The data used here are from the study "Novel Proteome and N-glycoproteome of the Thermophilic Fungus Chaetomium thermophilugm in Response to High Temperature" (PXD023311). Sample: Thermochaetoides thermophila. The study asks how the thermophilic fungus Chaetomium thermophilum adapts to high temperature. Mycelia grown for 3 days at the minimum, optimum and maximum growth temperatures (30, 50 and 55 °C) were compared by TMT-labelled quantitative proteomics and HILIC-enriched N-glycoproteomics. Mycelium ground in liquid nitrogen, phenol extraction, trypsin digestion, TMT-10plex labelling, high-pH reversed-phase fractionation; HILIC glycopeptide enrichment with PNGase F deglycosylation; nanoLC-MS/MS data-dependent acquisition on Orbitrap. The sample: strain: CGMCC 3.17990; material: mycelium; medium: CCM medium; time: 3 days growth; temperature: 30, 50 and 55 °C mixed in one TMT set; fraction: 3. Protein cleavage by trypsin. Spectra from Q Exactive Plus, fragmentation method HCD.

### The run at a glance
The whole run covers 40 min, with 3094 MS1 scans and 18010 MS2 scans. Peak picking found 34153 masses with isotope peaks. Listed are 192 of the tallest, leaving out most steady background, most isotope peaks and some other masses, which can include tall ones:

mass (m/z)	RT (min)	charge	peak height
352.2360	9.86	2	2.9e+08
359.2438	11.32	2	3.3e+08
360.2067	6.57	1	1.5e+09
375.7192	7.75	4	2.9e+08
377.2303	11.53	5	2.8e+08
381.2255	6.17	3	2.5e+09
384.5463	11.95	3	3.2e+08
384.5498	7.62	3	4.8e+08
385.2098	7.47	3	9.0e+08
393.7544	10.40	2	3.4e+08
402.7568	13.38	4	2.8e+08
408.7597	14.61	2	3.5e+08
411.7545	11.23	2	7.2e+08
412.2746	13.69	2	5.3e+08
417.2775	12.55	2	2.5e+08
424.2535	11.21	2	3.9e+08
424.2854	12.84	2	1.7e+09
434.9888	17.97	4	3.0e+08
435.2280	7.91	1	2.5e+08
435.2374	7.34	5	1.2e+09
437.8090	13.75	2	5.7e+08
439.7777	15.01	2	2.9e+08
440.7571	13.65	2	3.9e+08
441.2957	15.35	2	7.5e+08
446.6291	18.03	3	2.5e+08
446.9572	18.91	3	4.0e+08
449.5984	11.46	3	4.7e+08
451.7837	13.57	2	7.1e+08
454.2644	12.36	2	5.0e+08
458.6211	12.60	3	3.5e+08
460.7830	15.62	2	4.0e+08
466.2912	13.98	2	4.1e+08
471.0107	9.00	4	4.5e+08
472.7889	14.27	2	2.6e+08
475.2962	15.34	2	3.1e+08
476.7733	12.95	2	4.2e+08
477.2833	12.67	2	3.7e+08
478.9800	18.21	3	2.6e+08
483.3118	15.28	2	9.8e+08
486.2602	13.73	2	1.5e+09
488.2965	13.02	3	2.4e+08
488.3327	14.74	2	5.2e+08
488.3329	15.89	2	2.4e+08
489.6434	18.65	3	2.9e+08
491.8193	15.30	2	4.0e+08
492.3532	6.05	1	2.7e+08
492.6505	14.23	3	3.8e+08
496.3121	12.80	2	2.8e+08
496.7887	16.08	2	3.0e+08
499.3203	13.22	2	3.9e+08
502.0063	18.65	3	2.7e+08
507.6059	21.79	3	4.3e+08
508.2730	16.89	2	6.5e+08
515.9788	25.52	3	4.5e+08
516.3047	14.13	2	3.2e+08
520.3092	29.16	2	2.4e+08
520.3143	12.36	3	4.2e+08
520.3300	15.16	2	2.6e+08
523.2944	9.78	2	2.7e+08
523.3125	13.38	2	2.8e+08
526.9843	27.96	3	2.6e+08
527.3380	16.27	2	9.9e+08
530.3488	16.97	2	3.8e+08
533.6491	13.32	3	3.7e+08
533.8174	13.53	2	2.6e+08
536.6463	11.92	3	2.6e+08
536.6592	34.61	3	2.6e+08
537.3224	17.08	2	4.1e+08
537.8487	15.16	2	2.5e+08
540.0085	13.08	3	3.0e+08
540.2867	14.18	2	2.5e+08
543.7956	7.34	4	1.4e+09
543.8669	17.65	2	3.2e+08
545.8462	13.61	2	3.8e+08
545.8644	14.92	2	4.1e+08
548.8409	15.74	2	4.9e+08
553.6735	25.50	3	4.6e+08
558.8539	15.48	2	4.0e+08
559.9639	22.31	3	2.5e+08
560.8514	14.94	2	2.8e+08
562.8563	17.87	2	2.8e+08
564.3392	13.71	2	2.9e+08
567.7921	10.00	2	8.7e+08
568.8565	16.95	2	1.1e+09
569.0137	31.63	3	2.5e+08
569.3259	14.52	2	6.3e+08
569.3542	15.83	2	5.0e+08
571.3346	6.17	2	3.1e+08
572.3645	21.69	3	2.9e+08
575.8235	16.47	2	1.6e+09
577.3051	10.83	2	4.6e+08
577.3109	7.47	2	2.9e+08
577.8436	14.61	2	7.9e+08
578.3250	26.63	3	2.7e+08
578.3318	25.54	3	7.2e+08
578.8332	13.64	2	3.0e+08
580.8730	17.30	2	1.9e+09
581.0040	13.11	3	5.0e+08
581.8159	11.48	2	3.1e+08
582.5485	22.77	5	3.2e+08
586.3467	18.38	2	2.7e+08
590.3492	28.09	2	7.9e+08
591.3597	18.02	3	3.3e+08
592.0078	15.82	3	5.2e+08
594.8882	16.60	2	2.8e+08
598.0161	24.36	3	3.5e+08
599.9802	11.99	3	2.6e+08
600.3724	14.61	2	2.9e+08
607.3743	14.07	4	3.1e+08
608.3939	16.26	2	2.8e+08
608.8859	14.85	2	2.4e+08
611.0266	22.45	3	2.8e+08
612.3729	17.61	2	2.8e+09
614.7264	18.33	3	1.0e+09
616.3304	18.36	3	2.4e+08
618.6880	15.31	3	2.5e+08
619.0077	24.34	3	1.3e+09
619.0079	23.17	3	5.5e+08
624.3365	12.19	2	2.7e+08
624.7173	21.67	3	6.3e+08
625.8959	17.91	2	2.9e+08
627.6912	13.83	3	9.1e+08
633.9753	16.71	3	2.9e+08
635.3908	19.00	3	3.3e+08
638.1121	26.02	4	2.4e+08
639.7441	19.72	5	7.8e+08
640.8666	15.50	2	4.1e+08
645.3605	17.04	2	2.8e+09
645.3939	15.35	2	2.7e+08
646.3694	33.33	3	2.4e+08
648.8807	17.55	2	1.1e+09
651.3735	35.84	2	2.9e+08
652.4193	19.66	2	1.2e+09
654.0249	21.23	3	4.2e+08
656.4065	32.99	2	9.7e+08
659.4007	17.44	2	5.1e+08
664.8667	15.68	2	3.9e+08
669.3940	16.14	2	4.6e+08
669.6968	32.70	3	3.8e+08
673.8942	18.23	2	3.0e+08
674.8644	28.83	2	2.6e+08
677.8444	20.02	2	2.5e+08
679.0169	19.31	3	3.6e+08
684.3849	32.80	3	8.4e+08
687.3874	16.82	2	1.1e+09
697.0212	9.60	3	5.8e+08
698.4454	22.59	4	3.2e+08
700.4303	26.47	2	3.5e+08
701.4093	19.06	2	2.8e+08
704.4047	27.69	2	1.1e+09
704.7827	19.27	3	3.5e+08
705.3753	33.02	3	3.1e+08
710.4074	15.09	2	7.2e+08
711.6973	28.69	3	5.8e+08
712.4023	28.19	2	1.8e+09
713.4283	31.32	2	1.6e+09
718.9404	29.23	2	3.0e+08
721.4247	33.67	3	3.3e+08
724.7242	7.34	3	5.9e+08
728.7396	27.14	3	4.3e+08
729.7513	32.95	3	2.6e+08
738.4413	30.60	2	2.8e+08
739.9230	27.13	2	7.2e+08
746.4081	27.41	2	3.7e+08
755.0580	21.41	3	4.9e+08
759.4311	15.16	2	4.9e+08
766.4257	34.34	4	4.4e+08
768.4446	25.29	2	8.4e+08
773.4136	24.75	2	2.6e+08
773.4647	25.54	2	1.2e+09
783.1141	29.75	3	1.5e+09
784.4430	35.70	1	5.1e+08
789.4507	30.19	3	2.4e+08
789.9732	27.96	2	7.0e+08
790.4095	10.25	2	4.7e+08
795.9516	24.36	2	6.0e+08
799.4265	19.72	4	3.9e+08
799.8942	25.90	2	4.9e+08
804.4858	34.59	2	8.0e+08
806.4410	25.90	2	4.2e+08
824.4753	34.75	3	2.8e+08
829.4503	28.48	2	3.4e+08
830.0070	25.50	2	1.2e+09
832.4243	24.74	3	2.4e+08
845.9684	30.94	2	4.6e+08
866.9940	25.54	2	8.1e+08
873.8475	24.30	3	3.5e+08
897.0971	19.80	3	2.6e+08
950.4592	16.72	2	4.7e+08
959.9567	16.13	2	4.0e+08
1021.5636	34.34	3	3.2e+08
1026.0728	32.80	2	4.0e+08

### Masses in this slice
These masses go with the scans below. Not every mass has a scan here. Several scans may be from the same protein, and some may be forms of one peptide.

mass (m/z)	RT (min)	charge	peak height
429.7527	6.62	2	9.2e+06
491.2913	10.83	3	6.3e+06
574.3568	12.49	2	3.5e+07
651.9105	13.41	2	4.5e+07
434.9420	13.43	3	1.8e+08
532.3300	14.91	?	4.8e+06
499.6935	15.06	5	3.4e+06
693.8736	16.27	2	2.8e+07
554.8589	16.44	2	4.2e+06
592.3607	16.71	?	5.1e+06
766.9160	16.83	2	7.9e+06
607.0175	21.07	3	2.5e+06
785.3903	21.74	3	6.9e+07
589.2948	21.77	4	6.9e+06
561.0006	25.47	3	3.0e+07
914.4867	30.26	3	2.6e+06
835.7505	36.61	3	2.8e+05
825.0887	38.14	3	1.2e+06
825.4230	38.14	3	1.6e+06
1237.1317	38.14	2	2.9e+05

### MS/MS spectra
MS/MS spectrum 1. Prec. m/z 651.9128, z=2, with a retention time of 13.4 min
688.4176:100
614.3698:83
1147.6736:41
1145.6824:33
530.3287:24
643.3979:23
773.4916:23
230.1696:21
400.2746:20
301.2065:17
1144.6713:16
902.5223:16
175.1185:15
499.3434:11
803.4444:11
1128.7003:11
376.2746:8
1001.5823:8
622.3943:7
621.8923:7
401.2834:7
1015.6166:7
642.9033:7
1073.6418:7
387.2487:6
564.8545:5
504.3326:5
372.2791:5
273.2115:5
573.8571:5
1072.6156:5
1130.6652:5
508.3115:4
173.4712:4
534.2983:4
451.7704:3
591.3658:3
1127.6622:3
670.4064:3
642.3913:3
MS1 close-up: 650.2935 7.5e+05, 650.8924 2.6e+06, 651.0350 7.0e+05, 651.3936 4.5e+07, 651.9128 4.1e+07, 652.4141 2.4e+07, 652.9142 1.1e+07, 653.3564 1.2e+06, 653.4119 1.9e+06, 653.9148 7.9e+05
Annotation:
175.1185: y1
401.2834: y3
530.3287: y4
773.4916: b3
451.7704: b4++
1015.6166: b5
508.3115: b5++
1128.7003: b6
564.8545: b6++
642.9033: p-H2O++
643.3979: p-NH3++
230.1696: tag ion
Rank 1: [TMT6plex]-K[TMT6plex]ADEILR
How sure: 0.95
Likely co-fragmented peptide: [TMT6plex]-AVVDPSGAK[TMT6plex], charge 2, m/z 651.39; its peaks: y1 376.2746, b2 400.2746, b3 499.3434, y3 504.3326, y4 591.3658, b4 614.3698, y5 688.4176, y6 803.4444, y8 1001.5823

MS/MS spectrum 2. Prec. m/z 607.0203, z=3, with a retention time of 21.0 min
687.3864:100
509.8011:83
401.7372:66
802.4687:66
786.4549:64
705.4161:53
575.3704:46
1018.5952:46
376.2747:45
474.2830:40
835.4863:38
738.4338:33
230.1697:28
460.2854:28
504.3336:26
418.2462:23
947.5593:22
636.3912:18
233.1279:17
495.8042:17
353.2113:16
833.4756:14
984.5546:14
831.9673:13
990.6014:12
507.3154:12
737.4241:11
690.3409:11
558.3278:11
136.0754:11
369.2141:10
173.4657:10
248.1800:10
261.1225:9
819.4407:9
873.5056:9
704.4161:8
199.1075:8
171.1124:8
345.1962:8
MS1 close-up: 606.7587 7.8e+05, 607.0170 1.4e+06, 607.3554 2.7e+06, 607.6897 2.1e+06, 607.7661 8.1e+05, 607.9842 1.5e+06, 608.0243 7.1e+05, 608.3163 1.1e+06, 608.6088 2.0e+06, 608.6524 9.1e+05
Annotation:
376.2747: y1
504.3336: y2
575.3704: y3
738.4338: y4
835.4863: y5
418.2462: y5++
687.3864: b5
786.4549: b6
984.5546: b8
136.0754: imm Y
230.1697: tag ion
Rank 1: [TMT6plex]-ITGADVPTPYAQK[TMT6plex]
How sure: 0.90

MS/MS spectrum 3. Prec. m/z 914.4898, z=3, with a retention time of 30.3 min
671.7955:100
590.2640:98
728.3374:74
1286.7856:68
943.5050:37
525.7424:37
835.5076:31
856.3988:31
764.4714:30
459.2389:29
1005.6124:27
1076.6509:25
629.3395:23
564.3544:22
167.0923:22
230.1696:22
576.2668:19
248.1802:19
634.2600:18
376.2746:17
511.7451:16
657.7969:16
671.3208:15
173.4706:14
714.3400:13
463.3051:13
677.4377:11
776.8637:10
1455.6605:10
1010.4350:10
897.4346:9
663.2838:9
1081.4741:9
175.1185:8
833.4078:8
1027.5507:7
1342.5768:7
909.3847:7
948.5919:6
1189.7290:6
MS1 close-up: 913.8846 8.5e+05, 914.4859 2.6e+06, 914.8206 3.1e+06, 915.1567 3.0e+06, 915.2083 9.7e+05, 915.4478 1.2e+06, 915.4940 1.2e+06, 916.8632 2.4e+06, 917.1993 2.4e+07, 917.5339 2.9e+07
Annotation:
376.2746: y1
463.3051: y2
564.3544: y3
677.4377: y4
764.4714: y5
835.5076: y6
948.5919: y7
1005.6124: y8
1076.6509: y9
1189.7290: y10
1286.7856: y11
459.2389: b2
671.3208: b4
856.3988: b6
525.7424: b7++
590.2640: b8++
1342.5768: b9
671.7955: b9++
1455.6605: b10
728.3374: b10++
776.8637: b11++
833.4078: b12++
897.4346: b14++
1027.5507: y17-NH3++
663.2838: b9-NH3++
230.1696: tag ion
Rank 1: [TMT6plex]-NDPDANH[Carbamidomethyl]EYLPIAGLASLTSK[TMT6plex]
How sure: 0.90

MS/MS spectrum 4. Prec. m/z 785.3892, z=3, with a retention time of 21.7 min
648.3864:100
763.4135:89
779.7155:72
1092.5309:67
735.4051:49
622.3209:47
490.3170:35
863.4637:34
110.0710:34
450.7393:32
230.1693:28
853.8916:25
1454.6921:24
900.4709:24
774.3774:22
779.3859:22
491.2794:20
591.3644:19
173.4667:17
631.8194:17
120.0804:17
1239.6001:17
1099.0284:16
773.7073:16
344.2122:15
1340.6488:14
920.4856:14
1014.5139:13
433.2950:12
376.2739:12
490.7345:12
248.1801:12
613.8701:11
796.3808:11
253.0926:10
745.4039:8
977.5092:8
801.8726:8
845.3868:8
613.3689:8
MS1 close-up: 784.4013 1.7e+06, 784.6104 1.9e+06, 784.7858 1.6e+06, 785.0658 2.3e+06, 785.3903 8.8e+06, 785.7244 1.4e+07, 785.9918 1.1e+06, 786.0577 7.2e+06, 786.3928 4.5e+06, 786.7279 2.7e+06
Annotation:
376.2739: y1
433.2950: y2
490.3170: y3
591.3644: y4
648.3864: y5
763.4135: y6
900.4709: y7
450.7393: y7++
1014.5139: y8
631.8194: y10++
344.2122: b1
491.2794: b2
622.3209: b3
735.4051: b4
863.4637: b5
920.4856: b6
977.5092: b7
1092.5309: b8
1239.6001: b9
1340.6488: b10
1454.6921: b11
796.3808: b12++
853.8916: b13++
745.4039: y6-H2O
801.8726: y14-NH3++
779.3859: p-H2O+++
779.7155: p-NH3+++
253.0926: int. HD
110.0710: imm H
120.0804: imm F
230.1693: tag ion
Rank 1: [TMT6plex]-NFMIQGGDFTNHDGTGGK[TMT6plex]
How sure: 0.99

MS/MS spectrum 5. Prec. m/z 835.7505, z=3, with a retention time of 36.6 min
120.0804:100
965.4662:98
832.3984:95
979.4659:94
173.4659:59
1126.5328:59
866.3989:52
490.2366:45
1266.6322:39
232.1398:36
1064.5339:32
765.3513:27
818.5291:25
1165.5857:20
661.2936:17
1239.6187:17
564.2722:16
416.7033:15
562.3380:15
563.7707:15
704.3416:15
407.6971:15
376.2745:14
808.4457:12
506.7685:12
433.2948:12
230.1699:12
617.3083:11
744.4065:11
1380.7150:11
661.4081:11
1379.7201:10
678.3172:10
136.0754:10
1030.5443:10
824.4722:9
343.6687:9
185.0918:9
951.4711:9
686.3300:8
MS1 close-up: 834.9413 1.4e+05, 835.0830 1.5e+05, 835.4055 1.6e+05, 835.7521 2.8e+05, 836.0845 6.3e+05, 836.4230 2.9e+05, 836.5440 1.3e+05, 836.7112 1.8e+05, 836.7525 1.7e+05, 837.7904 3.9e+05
Annotation:
232.1398: y2
678.3172: y5
765.3513: y6
866.3989: y7
965.4662: y8
1064.5339: y9
1165.5857: y10
1266.6322: y11
1379.7201: y12
617.3083: b4
704.3416: b5
832.3984: b6
979.4659: b7
1126.5328: b8
1239.6187: b9
661.2936: y5-NH3
686.3300: b5-H2O
951.4711: a7
120.0804: imm F
230.1699: tag ion
1380.7150: y12 M+1
Rank 1: [TMT6plex]-DTNGSQFFITTVVTSW[Dioxidation]LDGR
How sure: 0.85

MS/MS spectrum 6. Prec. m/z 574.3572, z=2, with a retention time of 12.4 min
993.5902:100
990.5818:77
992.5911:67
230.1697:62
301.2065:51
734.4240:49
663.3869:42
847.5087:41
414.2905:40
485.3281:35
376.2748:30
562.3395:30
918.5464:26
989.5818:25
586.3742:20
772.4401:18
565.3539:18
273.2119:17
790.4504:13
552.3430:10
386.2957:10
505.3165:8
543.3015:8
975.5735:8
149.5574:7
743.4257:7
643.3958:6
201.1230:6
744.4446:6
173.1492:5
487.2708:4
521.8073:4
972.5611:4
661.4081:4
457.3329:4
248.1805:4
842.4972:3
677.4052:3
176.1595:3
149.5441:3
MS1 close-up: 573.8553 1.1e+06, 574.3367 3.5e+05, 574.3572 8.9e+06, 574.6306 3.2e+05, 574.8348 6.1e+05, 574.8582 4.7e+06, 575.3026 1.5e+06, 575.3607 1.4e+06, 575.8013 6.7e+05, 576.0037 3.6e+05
Annotation:
376.2748: y1
505.3165: y2
562.3395: y3
663.3869: y4
734.4240: y5
847.5087: y6
301.2065: b1
414.2905: b2
485.3281: b3
586.3742: b4
643.3958: b5
772.4401: b6
273.2119: a1
386.2957: a2
457.3329: a3
744.4446: a6
565.3539: p-H2O++
230.1697: tag ion
Rank 1: [TMT6plex]-ALATGEK[TMT6plex]
How sure: 0.99

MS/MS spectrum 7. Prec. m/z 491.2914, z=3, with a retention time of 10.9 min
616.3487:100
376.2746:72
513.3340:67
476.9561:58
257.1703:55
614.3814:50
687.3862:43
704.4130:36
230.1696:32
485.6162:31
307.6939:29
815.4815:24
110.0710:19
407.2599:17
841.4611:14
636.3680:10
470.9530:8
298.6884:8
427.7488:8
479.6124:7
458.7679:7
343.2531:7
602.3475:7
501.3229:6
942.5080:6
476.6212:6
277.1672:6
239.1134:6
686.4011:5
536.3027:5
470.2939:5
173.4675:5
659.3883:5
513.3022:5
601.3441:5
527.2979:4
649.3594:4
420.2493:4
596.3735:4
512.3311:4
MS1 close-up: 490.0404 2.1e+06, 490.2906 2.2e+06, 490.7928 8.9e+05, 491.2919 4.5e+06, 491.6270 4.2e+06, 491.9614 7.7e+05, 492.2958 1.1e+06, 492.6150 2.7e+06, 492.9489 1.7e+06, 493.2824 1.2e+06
Annotation: -
Rank 1: no reliable match

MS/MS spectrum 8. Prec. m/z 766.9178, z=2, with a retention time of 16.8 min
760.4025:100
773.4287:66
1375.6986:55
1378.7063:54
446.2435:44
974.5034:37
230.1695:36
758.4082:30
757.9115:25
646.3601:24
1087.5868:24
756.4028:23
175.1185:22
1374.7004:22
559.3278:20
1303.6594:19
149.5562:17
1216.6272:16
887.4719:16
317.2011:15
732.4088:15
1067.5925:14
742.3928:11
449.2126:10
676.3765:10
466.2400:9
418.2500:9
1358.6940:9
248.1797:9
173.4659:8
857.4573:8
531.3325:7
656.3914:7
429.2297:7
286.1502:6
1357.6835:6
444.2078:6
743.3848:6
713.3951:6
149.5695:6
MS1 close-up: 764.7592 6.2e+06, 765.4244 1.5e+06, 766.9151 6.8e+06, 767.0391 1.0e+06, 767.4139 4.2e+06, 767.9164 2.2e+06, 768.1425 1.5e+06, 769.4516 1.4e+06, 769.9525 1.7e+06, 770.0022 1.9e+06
Annotation:
175.1185: y1
466.2400: y4
676.3765: y6
773.4287: y7
887.4719: y8
974.5034: y9
1087.5868: y10
1216.6272: y11
317.2011: b1
446.2435: b2
559.3278: b3
646.3601: b4
760.4025: b5
857.4573: b6
1067.5925: b8
286.1502: y3-NH3
449.2126: y4-NH3
756.4028: y7-NH3
742.3928: b5-H2O
418.2500: a2
531.3325: a3
732.4088: a5
757.9115: p-H2O++
758.4082: p-NH3++
444.2078: int. EISN
230.1695: tag ion
Rank 1: [TMT6plex]-SEISNPPIYGAR
How sure: 0.99

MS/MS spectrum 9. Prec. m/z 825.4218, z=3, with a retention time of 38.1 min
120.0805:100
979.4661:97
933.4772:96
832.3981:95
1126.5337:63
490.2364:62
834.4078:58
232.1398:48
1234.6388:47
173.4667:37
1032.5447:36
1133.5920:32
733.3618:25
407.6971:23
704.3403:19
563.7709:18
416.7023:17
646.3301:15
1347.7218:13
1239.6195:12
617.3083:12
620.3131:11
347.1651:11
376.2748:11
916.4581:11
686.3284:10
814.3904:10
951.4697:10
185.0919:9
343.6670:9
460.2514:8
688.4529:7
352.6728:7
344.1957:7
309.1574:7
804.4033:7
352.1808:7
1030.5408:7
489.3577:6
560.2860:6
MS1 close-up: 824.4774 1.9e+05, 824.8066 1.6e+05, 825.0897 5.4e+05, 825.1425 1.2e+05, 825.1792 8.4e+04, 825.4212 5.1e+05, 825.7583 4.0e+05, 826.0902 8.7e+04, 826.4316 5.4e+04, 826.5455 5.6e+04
Annotation:
232.1398: y2
347.1651: y3
460.2514: y4
646.3301: y5
733.3618: y6
834.4078: y7
933.4772: y8
1032.5447: y9
1133.5920: y10
1234.6388: y11
1347.7218: y12
560.2860: b3
617.3083: b4
704.3403: b5
832.3981: b6
979.4661: b7
1126.5337: b8
1239.6195: b9
916.4581: y8-NH3
686.3284: b5-H2O
814.3904: b6-H2O
804.4033: a6
951.4697: a7
120.0805: imm F
Rank 1: [TMT6plex]-DTNGSQFFITTVVTSWLDGR selected as M+1
How sure: 0.99

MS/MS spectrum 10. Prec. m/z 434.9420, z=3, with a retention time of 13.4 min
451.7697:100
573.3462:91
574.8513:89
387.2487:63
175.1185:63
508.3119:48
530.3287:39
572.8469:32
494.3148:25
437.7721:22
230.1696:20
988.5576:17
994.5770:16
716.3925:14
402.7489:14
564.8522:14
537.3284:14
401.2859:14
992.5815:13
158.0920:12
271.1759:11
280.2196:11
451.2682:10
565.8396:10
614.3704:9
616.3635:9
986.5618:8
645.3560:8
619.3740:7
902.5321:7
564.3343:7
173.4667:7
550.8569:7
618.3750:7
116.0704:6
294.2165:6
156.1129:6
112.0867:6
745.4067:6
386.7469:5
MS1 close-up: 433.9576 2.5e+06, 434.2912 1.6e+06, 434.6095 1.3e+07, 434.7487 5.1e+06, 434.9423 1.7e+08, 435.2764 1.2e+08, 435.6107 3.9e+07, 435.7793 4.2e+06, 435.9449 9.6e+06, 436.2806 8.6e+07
The same neutral mass as scan 1, in a different charge state and at about the same time. Recurring here: that scan's b4++, b5++, b6++, y1, y3 and y4.
Annotation:
175.1185: y1
401.2859: y3
530.3287: y4
645.3560: y5
716.3925: y6
294.2165: b1++
387.2487: b3++
902.5321: b4
451.7697: b4++
508.3119: b5++
564.8522: b6++
158.0920: y1-NH3
271.1759: y2-NH3
112.0867: imm R-NH3
230.1696: tag ion
Rank 1: [TMT6plex]-K[TMT6plex]ADEILR
How sure: 0.99

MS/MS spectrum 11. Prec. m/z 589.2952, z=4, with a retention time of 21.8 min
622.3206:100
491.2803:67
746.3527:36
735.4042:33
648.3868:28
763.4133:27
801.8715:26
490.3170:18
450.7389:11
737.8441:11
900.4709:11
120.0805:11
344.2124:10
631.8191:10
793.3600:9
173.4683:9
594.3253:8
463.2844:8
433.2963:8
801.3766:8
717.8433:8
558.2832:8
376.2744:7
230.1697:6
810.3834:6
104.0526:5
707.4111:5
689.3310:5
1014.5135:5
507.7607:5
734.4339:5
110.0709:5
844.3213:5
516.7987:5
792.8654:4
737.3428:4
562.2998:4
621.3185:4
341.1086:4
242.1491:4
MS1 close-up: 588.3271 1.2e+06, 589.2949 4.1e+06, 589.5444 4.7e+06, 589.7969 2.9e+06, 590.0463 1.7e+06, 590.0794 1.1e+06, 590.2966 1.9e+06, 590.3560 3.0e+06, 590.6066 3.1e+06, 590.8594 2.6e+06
The same neutral mass as scan 4, at another charge and at about the same time. Shared peaks include scan 4's y2, y3, y5, y6, y7, y7++, y8 and y10++.
Annotation:
376.2744: y1
433.2963: y2
490.3170: y3
648.3868: y5
763.4133: y6
900.4709: y7
450.7389: y7++
1014.5135: y8
507.7607: y8++
558.2832: y9++
631.8191: y10++
689.3310: y11++
717.8433: y12++
746.3527: y13++
810.3834: y14++
344.2124: b1
491.2803: b2
622.3206: b3
735.4042: b4
737.3428: y13-H2O++
737.8441: y13-NH3++
801.3766: y14-H2O++
801.8715: y14-NH3++
463.2844: a2
594.3253: a3
707.4111: a4
242.1491: int. IQ
104.0526: imm M
110.0709: imm H
120.0805: imm F
230.1697: tag ion
Rank 1: [TMT6plex]-NFMIQGGDFTNHDGTGGK[TMT6plex]
How sure: 0.99

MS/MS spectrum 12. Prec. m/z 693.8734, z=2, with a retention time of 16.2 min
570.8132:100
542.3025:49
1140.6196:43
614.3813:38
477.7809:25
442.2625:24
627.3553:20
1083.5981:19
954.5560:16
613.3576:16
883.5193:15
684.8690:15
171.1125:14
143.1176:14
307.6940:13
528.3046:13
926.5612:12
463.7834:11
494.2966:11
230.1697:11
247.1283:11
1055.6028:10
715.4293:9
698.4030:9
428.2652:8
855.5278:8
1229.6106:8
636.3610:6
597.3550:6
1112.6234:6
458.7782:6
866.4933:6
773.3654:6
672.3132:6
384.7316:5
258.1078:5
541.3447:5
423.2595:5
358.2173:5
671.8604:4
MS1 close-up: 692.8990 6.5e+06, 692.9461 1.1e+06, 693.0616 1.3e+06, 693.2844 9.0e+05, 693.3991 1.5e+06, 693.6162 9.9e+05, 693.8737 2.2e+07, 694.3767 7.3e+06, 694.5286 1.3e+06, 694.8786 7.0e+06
Annotation:
247.1283: y2
672.3132: y7
773.3654: y8
614.3813: b3
715.4293: b4
883.5193: b6
442.2625: b6++
954.5560: b7
477.7809: b7++
1083.5981: b8
542.3025: b8++
1140.6196: b9
570.8132: b9++
627.3553: b10++
597.3550: b3-NH3
698.4030: b4-NH3
866.4933: b6-NH3
855.5278: a6
926.5612: a7
1055.6028: a8
1112.6234: a9
684.8690: p-H2O++
143.1176: int. GL-CO
171.1125: int. GL
258.1078: int. AEG
230.1697: tag ion
Rank 1: [TMT6plex]-RIDTPAAEGLD
How sure: 0.99

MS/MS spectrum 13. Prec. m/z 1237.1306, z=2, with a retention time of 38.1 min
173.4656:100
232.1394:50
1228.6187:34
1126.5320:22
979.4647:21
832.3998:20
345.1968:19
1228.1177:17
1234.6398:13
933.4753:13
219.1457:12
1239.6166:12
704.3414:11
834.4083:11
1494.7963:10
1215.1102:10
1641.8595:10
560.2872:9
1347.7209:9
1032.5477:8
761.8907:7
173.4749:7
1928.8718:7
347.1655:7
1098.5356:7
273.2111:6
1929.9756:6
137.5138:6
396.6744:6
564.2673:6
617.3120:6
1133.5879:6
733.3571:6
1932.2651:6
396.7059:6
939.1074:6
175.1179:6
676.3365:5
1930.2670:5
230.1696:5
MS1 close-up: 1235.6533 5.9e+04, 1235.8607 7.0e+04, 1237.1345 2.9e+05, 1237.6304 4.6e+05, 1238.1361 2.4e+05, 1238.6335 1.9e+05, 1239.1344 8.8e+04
Relative to scan 5, the neutral mass is about 31.98 Da lighter. Recurring here: that scan's b4, b5, b6, b7, b8, b9 and y2. Shifted by that mass: scan 5's y6 to 733.3571, y7 to 834.4083, y8 to 933.4753, y9 to 1032.5477, y10 to 1133.5879.
Annotation:
175.1179: y1
232.1394: y2
347.1655: y3
733.3571: y6
834.4083: y7
933.4753: y8
1032.5477: y9
1133.5879: y10
1234.6398: y11
1347.7209: y12
1494.7963: y13
1641.8595: y14
345.1968: b1
560.2872: b3
617.3120: b4
704.3414: b5
832.3998: b6
979.4647: b7
1126.5320: b8
1239.6166: b9
1098.5356: a8
1228.1177: p-H2O++
1228.6187: p-NH3++
230.1696: tag ion
Rank 1: [TMT6plex]-DTNGSQFFITTVVTSWLDGR
How sure: 0.99

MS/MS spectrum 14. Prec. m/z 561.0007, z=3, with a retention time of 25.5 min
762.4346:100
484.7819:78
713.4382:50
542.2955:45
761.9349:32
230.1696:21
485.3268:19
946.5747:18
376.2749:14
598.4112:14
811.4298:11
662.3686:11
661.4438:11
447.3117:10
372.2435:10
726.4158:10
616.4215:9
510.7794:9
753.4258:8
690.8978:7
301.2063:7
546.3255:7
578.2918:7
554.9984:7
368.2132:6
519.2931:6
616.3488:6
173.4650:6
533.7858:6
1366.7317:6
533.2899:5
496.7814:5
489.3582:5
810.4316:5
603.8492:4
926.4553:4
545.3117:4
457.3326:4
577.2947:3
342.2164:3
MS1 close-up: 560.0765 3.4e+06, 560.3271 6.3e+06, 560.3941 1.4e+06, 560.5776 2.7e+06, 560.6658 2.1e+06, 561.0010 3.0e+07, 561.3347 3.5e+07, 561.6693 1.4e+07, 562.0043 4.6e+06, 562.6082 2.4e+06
Annotation: -
Rank 1: no peptide assigned

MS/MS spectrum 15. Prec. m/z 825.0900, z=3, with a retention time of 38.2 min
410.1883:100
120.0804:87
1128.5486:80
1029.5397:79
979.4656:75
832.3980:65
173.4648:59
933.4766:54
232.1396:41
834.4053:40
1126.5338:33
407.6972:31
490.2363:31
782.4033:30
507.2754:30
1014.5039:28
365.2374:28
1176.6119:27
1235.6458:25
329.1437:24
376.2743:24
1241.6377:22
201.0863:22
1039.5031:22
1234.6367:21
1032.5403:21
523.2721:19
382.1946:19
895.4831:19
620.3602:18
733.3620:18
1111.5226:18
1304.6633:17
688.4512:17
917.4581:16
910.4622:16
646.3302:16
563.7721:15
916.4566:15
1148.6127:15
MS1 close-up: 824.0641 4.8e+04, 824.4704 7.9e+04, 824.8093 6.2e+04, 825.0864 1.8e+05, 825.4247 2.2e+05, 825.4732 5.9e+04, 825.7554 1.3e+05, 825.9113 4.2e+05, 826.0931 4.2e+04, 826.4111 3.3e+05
The same neutral mass as scan 13, in a different charge state and at about the same time. Recurring here: that scan's b7, b8, y2, y6, y7, y8, y9 and y11.
Annotation:
232.1396: y2
646.3302: y5
733.3620: y6
834.4053: y7
933.4766: y8
1032.5403: y9
1234.6367: y11
1014.5039: y18++
832.3980: b6
979.4656: b7
1126.5338: b8
916.4566: y8-NH3
120.0804: imm F
917.4581: y8-NH3 M+1
1235.6458: y11 M+1
Rank 1: [TMT6plex]-DTNGSQFFITTVVTSWLDGR
How sure: 0.99

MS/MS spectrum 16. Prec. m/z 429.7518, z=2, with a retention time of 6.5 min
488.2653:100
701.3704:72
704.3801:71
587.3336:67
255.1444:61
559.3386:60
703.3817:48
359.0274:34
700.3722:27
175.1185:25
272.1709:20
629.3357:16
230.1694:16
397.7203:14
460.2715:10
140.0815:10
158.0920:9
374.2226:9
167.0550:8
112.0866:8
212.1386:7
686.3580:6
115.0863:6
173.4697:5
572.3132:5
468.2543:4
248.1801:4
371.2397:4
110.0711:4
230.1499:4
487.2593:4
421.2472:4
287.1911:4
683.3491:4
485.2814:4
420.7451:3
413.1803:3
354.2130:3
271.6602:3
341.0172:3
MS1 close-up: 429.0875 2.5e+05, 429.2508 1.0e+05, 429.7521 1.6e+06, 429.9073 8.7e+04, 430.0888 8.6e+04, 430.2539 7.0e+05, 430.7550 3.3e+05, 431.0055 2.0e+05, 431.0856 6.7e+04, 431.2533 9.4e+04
Annotation: -
Rank 1: no confident match

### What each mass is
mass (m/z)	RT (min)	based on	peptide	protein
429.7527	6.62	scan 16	unknown	-
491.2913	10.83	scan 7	unknown	-
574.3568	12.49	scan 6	[TMT6plex]-ALATGEK[TMT6plex]	Peptidyl-prolyl cis-trans isomerase (G0S7F1)
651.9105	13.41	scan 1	[TMT6plex]-K[TMT6plex]ADEILR	Aspartate aminotransferase (G0S4M3)
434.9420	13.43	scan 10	[TMT6plex]-K[TMT6plex]ADEILR	Aspartate aminotransferase (G0S4M3)
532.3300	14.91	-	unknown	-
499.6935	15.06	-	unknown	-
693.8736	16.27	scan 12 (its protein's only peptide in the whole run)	[TMT6plex]-RIDTPAAEGLD	Uncharacterized protein (G0S7T3) (rests on one peptide)
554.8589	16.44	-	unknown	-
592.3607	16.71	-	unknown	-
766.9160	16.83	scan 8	[TMT6plex]-SEISNPPIYGAR	Aspartate aminotransferase (G0S4M3)
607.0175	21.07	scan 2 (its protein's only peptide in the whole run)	[TMT6plex]-ITGADVPTPYAQK[TMT6plex]	CTHT_0006350 (rests on one peptide)
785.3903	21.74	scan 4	[TMT6plex]-NFMIQGGDFTNHDGTGGK[TMT6plex]	Peptidyl-prolyl cis-trans isomerase (G0S7F1)
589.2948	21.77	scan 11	[TMT6plex]-NFMIQGGDFTNHDGTGGK[TMT6plex]	Peptidyl-prolyl cis-trans isomerase (G0S7F1)
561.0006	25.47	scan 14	unknown	-
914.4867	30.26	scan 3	[TMT6plex]-NDPDANH[Carbamidomethyl]EYLPIAGLASLTSK[TMT6plex]	Aspartate aminotransferase (G0S4M3)
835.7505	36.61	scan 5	[TMT6plex]-DTNGSQFFITTVVTSW[Dioxidation]LDGR	Peptidyl-prolyl cis-trans isomerase (G0S7F1)
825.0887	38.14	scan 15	[TMT6plex]-DTNGSQFFITTVVTSWLDGR	Peptidyl-prolyl cis-trans isomerase (G0S7F1)
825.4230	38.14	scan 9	[TMT6plex]-DTNGSQFFITTVVTSWLDGR selected as M+1	Peptidyl-prolyl cis-trans isomerase (G0S7F1)
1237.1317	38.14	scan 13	[TMT6plex]-DTNGSQFFITTVVTSWLDGR	Peptidyl-prolyl cis-trans isomerase (G0S7F1)

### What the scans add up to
- Scans 1, 3, 8 and 10: 3 peptides of Aspartate aminotransferase (CTHT_0031520, G0S4M3, Chaetomium thermophilum). These scans cover residues 92-119 and 332-343 of its 450 residues.
- Scans 4, 5, 6, 9, 11, 13 and 15: 3 peptides of Peptidyl-prolyl cis-trans isomerase (CTHT_0027920, G0S7F1, Chaetomium thermophilum). These scans cover residues 69-75, 90-107 and 137-156 of its 207 residues.